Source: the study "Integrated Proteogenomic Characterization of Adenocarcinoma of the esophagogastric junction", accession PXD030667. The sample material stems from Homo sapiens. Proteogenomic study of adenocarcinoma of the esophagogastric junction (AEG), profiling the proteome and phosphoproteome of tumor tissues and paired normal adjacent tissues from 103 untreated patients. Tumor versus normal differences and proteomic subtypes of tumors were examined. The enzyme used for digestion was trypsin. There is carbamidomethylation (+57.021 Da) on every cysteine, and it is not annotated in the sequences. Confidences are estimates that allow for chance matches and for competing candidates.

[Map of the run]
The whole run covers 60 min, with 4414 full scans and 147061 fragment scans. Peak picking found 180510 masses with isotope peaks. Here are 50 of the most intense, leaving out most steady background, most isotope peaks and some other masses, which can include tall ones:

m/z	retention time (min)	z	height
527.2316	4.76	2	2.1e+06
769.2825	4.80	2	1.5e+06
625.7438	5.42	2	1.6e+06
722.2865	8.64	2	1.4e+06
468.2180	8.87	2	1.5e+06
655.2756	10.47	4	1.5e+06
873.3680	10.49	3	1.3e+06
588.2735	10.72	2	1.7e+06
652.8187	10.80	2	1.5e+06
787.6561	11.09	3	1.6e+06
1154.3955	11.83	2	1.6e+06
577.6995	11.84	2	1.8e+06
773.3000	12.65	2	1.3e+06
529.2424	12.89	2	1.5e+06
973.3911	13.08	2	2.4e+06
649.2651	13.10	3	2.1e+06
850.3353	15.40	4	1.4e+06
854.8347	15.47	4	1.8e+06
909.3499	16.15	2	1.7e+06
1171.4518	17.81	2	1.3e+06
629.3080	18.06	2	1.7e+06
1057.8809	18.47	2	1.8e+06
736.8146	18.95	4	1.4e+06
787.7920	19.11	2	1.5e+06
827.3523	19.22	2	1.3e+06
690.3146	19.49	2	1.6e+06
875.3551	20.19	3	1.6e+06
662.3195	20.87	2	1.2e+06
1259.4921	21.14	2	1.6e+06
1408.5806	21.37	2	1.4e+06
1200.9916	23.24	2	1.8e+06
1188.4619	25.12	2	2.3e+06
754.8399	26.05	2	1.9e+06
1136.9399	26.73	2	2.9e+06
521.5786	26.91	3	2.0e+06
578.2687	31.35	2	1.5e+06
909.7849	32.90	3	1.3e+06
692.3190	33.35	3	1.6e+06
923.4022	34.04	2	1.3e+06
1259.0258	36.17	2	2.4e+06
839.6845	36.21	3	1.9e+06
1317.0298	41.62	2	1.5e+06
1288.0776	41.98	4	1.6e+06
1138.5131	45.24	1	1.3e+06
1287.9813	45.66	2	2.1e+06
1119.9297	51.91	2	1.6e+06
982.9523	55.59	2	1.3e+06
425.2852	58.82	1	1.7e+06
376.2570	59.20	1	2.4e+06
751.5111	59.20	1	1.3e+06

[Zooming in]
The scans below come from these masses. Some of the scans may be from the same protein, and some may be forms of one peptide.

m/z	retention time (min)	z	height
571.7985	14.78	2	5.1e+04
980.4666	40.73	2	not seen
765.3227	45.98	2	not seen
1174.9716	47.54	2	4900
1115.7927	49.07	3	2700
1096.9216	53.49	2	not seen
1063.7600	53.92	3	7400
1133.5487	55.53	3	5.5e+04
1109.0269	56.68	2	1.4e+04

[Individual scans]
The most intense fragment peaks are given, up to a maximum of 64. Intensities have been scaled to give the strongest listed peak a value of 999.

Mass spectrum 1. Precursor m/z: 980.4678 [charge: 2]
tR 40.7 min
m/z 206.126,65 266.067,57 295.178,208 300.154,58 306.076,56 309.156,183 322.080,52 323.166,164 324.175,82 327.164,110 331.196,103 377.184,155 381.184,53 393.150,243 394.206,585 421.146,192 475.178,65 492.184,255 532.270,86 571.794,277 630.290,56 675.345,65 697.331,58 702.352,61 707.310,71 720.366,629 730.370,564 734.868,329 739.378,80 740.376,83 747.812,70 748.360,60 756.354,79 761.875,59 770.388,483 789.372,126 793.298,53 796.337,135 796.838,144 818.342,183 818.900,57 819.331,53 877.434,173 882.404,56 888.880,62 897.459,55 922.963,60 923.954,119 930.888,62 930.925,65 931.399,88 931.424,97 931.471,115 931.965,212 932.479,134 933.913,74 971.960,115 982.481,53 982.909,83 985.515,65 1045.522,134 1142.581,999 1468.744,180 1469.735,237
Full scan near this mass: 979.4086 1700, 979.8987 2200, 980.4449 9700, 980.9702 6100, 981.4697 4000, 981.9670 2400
Interpretation: S[Phospho]PGVAPTQPPAFPTSNPSK
Certainty: 99%
Protein: Synaptopodin-2 (SYNPO2, Q9UMS6)
Fragment assignments: 1142.58 is y11; 720.37 is b8-H3PO4; 394.21 is b5-H3PO4; 730.37 is y7; 770.39 is y15 2+; 734.87 is y14 2+; 571.79 is y11 2+; 492.18 is b5; 393.15 is a4; 1469.74 is y14 13C; 931.97 is precursor-H3PO4 2+ 13C; 421.15 is b4; 818.34 is b8; 309.16 is internal-PTQ-H2O; 1468.74 is y14; 877.43 is y8; 323.17 is b4-H3PO4; 1045.52 is y10; 931.47 is precursor-H3PO4 2+; 971.96 is precursor-NH3 2+; 327.16 is internal-PTQ; 331.20 is y3; 532.27 is y5; 985.52 is b11-H3PO4; 761.88 is y15-NH3 2+; 322.08 is b3

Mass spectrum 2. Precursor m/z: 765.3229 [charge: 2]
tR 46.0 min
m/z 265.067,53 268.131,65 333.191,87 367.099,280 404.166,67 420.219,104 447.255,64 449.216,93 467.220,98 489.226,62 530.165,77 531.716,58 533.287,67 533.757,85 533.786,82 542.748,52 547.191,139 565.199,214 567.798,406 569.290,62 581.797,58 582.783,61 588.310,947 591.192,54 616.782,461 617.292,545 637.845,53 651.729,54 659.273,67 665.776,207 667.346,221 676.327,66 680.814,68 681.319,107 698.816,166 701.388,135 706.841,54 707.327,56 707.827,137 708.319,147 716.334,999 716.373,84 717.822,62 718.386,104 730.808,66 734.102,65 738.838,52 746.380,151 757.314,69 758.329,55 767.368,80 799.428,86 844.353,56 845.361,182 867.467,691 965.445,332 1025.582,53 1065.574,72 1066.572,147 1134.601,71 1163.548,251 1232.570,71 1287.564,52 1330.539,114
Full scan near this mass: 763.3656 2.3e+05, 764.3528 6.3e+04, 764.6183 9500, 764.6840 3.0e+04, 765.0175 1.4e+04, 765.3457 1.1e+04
Interpretation: AQS[Phospho]PTPS[Phospho]LPASWK
Certainty: 99%
Protein: Synaptopodin-2 (SYNPO2, Q9UMS6)
Fragment assignments: 716.33 is precursor-H3PO4 2+; 588.31 is y5; 867.47 is y8-H3PO4; 616.78 is y11-H3PO4 2+; 965.45 is y8; 367.10 is b3; 1163.55 is y10; 565.20 is b5; 665.78 is y11 2+; 547.19 is b5-H2O; 701.39 is y6; 1330.54 is y11; 681.32 is y12-H3PO4 2+ 13C; 420.22 is y3; 467.22 is b5-H3PO4; 333.19 is y2; 533.79 is y10-H3PO4 2+ 13C; 1065.57 is y10-H3PO4; 1232.57 is y11-H3PO4; 680.81 is y12-H3PO4 2+; 533.29 is y10-H3PO4 2+; 844.35 is b8-H3PO4

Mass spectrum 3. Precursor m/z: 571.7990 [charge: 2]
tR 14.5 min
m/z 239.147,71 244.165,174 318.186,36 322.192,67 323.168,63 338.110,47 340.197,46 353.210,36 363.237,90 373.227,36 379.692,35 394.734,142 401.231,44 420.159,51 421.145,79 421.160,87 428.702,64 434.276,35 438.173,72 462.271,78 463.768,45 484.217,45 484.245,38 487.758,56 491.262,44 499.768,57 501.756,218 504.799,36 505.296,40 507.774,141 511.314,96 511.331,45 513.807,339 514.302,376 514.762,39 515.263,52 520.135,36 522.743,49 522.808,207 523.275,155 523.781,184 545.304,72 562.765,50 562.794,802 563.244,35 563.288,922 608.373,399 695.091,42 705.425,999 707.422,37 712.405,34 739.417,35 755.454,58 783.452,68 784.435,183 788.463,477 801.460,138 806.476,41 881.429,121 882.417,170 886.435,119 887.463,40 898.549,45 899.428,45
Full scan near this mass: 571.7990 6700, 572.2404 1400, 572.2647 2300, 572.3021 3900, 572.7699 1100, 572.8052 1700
Interpretation: QKT[Phospho]PPPVAPK
Certainty: 99%
Protein: Synaptopodin-2 (SYNPO2, Q9UMS6)
Fragment assignments: 705.43 is y7; 563.29 is precursor-NH3 2+; 562.79 is precursor-H2O 2+; 788.46 is y8-H3PO4; 608.37 is y6; 522.81 is precursor-H3PO4 2+; 244.17 is y2; 882.42 is b8-NH3; 394.73 is y8-H3PO4 2+; 507.77 is y9 2+; 801.46 is b8-H3PO4; 881.43 is b8-H2O; 886.44 is y8; 421.15 is b3-NH3; 462.27 is internal-PPPVA; 438.17 is b3; 239.15 is b2-H2O; 420.16 is b3-H2O; 340.20 is b3-H3PO4; 899.43 is b8; 511.33 is y5; 401.23 is b8-H3PO4 2+

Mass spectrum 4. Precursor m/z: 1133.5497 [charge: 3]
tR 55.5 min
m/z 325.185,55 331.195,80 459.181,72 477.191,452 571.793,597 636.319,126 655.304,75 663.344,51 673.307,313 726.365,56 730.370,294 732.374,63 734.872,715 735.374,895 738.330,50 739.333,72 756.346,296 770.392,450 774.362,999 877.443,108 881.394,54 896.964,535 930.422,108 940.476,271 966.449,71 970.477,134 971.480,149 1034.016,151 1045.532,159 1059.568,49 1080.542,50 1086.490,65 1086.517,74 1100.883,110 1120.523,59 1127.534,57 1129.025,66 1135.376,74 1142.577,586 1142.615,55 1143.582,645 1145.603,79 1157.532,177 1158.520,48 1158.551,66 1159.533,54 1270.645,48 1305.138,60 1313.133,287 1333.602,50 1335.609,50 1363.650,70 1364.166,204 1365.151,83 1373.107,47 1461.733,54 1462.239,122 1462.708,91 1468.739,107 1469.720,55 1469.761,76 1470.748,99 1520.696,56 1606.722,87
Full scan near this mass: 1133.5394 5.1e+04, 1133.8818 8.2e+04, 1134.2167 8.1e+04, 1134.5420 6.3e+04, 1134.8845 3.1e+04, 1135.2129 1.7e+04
Relative to scan 1, the neutral mass is about 1438.71 Da heavier. The peaks in common include scan 1's y7, y8, y10, y11, y11 2+, y14, y14 2+ and y15 2+.
Interpretation: SSSSQPVTPVS[Phospho]PVWSPGVAPTQPPAFPTSNPSK
Certainty: 85%
Next best: something unlisted, 15%
Protein: Synaptopodin-2 (SYNPO2, Q9UMS6)
Fragment assignments: 774.36 is b8; 735.37 is y14 2+ 13C; 734.87 is y14 2+; 1143.58 is y11 13C; 571.79 is y11 2+; 1142.58 is y11; 896.96 is y18 2+; 477.19 is b5; 770.39 is y15 2+; 673.31 is b7; 756.35 is b8-H2O; 730.37 is y7; 1313.13 is y25 2+; 940.48 is y19 2+; 1045.53 is y10; 971.48 is b10 13C; 970.48 is b10; 1462.24 is y28 2+ 13C; 1100.88 is precursor-H3PO4 3+; 877.44 is y8; 1468.74 is y14; 1606.72 is b15; 331.20 is y3; 655.30 is b7-H2O; 459.18 is b5-H2O; 1363.65 is y26 2+; 1127.53 is precursor-H2O 3+; 726.37 is y14-NH3 2+; 325.19 is internal-QPV; 1461.73 is y28 2+; 1333.60 is b13; 1270.65 is y12

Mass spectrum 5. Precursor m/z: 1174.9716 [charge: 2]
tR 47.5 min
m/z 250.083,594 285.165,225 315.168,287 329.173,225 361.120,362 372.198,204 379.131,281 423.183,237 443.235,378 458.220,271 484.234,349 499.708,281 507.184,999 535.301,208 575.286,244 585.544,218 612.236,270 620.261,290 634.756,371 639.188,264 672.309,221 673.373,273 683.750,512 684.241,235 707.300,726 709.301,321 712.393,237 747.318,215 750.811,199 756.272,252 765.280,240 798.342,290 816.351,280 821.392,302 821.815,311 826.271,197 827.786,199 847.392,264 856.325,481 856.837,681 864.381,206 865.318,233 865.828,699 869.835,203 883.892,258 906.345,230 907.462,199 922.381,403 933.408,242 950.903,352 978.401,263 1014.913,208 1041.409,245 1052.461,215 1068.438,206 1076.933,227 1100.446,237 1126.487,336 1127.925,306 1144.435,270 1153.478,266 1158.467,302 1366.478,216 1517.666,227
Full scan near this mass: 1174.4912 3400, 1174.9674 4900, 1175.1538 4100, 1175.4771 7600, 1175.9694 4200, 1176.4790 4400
Interpretation: RGTGAGGDS[Phospho]GPEEDYLSLGAEAC
Certainty: 99%
Protein: Synaptopodin-2 (SYNPO2, Q9UMS6)
Fragment assignments: 507.18 is y5; 707.30 is y7; 856.84 is b17-NH3 2+; 250.08 is y2; 683.75 is b14 2+; 856.33 is b17-H2O 2+; 443.24 is b5; 634.76 is b14-H3PO4 2+; 361.12 is y3-H2O; 821.82 is b16 2+; 620.26 is y6; 798.34 is b10-H3PO4; 379.13 is y3; 816.35 is b17-H3PO4 2+; 1153.48 is b13-H3PO4; 756.27 is b15-H2O 2+; 1041.41 is b21-H2O 2+; 765.28 is b15 2+; 1076.93 is b22-H2O 2+; 672.31 is b8; 1366.48 is b14; 747.32 is internal-PEEDYL; 372.20 is b4

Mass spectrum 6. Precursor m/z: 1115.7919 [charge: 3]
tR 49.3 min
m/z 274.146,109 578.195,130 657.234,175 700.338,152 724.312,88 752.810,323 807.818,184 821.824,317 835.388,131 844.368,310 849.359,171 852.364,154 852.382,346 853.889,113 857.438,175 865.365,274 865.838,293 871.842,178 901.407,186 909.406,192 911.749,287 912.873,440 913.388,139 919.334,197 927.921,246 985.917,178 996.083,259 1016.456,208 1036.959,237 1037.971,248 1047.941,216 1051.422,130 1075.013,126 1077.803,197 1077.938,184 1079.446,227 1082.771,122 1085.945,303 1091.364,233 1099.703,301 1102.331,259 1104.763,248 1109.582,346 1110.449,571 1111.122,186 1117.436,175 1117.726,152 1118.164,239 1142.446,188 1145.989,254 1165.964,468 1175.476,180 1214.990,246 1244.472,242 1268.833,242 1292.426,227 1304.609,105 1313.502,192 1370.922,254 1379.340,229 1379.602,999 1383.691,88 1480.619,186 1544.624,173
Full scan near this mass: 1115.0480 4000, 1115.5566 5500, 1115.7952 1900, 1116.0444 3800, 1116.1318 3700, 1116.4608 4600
Interpretation: RGTGAGGDSGPEEDY[Phospho]LSLGAEACNFM[Oxidation]QSSSAK
Certainty: 25%
Next best: RGTGAGGDS[Phospho]GPEEDYLSLGAEACNFM[Oxidation]QSSSAK, 20%; RGTGAGGDSGPEEDYLS[Phospho]LGAEACNFM[Oxidation]QSSSAK, 10%; something unlisted, 45%
Same sequence; the site is what is uncertain.
Protein: Synaptopodin-2 (SYNPO2, Q9UMS6), if the peptide is right
Fragment assignments (first sequence): 1165.96 is b23 2+; 912.87 is b18-H2O 2+; 821.82 is b16 2+; 1085.95 is b22 2+; 1079.45 is y19-NH3 2+; 901.41 is y8; 1175.48 is y10; 985.92 is b20 2+; 852.36 is y16 2+

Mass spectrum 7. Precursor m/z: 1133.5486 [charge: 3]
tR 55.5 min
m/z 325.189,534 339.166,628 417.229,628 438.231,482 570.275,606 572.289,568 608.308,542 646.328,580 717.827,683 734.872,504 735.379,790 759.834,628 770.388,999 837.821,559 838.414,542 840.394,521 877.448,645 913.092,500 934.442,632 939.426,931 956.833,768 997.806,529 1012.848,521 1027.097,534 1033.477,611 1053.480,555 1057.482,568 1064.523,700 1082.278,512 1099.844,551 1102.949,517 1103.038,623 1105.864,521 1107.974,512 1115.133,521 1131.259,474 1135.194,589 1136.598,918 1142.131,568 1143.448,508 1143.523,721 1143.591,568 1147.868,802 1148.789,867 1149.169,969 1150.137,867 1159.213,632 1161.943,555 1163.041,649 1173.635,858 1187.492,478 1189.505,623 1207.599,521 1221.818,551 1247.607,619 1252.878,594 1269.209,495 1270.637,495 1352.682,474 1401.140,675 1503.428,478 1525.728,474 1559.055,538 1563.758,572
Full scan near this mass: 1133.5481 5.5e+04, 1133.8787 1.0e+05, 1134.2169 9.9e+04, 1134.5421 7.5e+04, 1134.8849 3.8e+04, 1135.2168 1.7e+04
Interpretation: SSSSQPVTPVSPVWS[Phospho]PGVAPTQPPAFPTSNPSK
Certainty: 20%
Next best: SSSSQPVTPVS[Phospho]PVWSPGVAPTQPPAFPTSNPSK, 20%; SSSSQPVT[Phospho]PVSPVWSPGVAPTQPPAFPTSNPSK, 10%; something unlisted, 50%
Same sequence; the site is what is uncertain.
Protein: Synaptopodin-2 (SYNPO2, Q9UMS6), if the peptide is right
Fragment assignments (first sequence): 770.39 is y15 2+; 735.38 is y14 2+ 13C; 1163.04 is y22-NH3 2+; 877.45 is y8; 734.87 is y14 2+; 1270.64 is y12; 1525.73 is y29 2+

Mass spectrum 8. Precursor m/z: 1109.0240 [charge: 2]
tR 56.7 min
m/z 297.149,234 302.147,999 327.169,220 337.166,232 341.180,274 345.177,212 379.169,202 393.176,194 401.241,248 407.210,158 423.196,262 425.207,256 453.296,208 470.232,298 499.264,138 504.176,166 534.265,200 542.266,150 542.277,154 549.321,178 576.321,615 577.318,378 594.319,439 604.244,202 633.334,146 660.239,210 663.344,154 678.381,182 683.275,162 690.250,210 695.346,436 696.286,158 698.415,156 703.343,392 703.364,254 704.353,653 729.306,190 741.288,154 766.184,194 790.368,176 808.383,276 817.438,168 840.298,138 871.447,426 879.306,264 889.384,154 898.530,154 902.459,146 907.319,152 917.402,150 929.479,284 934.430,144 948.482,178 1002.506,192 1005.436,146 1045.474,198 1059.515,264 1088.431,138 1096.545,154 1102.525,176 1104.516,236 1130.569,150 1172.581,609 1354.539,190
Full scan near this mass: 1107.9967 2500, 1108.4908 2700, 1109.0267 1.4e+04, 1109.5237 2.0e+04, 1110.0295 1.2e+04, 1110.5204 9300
Interpretation: GVSS[Phospho]PIAGPAQPPPWPQPAPW
Certainty: 45%
Next best: GVS[Phospho]SPIAGPAQPPPWPQPAPW, 5%; something unlisted, 50%
Same sequence; the site is what is uncertain.
Protein: Synaptopodin-2 (SYNPO2, Q9UMS6), if the peptide is right
Fragment assignments (first sequence): 302.15 is y2; 1172.58 is y10; 594.32 is b7-H3PO4; 695.35 is y6; 470.23 is y4; 1045.47 is b11; 917.40 is b10

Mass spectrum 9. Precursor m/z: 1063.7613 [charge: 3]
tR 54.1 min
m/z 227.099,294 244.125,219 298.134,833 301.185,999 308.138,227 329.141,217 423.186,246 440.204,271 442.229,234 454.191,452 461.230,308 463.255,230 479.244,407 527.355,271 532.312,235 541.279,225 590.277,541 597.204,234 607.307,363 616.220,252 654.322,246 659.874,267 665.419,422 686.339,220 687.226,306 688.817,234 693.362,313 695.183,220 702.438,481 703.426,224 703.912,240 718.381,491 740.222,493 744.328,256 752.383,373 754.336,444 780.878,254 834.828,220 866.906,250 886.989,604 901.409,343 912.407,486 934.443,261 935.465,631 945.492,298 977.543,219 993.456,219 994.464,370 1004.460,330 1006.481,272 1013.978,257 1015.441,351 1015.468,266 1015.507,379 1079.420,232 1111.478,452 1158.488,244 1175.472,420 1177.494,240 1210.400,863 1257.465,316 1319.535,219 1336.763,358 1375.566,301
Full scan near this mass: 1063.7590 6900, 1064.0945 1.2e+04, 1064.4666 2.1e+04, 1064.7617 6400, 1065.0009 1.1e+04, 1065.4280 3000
Interpretation: GTGAGGDS[Phospho]GPEEDYLSLGAEACNFM[Oxidation]QSSSAK
Certainty: 50%
Next best: GT[Phospho]GAGGDSGPEEDYLSLGAEACNFM[Oxidation]QSSSAK, 20%; GTGAGGDSGPEEDY[Phospho]LSLGAEACNFM[Oxidation]QSSSAK, 15%; GTGAGGDSGPEEDYLS[Phospho]LGAEACNFM[Oxidation]QSSSAK, 5%
Same sequence; the site is what is uncertain.
Protein: Synaptopodin-2 (SYNPO2, Q9UMS6)
Fragment assignments (first sequence): 1210.40 is b13; 590.28 is y6-NH3; 740.22 is b9; 1111.48 is y10-CH4SO; 754.34 is y7; 1175.47 is y10; 479.24 is y5; 607.31 is y6; 1015.44 is y9; 901.41 is y8; 461.23 is y5-H2O; 1375.57 is y12

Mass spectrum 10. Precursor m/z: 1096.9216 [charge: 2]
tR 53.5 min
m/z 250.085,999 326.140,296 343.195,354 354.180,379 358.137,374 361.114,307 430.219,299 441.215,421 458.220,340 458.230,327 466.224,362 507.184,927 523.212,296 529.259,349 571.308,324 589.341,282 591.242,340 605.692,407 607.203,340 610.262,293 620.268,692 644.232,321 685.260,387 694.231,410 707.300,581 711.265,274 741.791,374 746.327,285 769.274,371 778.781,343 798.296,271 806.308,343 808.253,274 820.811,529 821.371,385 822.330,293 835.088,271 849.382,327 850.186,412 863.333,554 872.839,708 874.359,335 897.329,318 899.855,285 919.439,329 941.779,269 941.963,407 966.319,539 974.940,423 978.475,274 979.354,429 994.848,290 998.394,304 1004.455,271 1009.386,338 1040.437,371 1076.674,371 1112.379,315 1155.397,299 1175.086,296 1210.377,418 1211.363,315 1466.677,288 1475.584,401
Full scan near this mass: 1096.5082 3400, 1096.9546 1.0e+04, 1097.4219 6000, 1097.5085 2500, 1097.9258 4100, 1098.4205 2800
Against scan 5, the neutral mass is about 156.10 Da lighter. Shared peaks include scan 5's y2, y5, y6 and y7. Shifted by that mass: scan 5's b14 to 1210.38 (b13 here).
Interpretation: GTGAGGDS[Phospho]GPEEDYLSLGAEAC
Certainty: 85%
Next best: something unlisted, 15%
Protein: Synaptopodin-2 (SYNPO2, Q9UMS6)
Fragment assignments: 250.09 is y2; 507.18 is y5; 620.27 is y6; 707.30 is y7; 966.32 is b11; 1210.38 is b13; 1475.58 is b16-H3PO4; 361.11 is y3-H2O

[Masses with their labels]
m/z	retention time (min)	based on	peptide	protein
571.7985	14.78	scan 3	QKT[Phospho]PPPVAPK	SYNPO2
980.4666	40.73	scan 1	S[Phospho]PGVAPTQPPAFPTSNPSK	SYNPO2
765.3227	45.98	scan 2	AQS[Phospho]PTPS[Phospho]LPASWK	SYNPO2
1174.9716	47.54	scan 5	RGTGAGGDS[Phospho]GPEEDYLSLGAEAC	SYNPO2
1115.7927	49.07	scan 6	RGTGAGGDSGPEEDY[Phospho]LSLGAEACNFM[Oxidation]QSSSAK (only a guess)	SYNPO2, if the peptide is right
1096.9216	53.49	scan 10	GTGAGGDS[Phospho]GPEEDYLSLGAEAC	SYNPO2
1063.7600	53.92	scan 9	GTGAGGDS[Phospho]GPEEDYLSLGAEACNFM[Oxidation]QSSSAK (site uncertain)	SYNPO2
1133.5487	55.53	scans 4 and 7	SSSSQPVTPVS[Phospho]PVWSPGVAPTQPPAFPTSNPSK	SYNPO2
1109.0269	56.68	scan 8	GVSS[Phospho]PIAGPAQPPPWPQPAPW (only a guess)	SYNPO2, if the peptide is right

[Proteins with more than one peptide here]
- Scans 1, 2, 3, 4, 5, 9 and 10: 7 peptides of Synaptopodin-2 (SYNPO2, Q9UMS6). These scans cover residues 721-762, 767-799 and 900-912 of its 1093 residues. Scans 6, 7 and 8 may belong here too.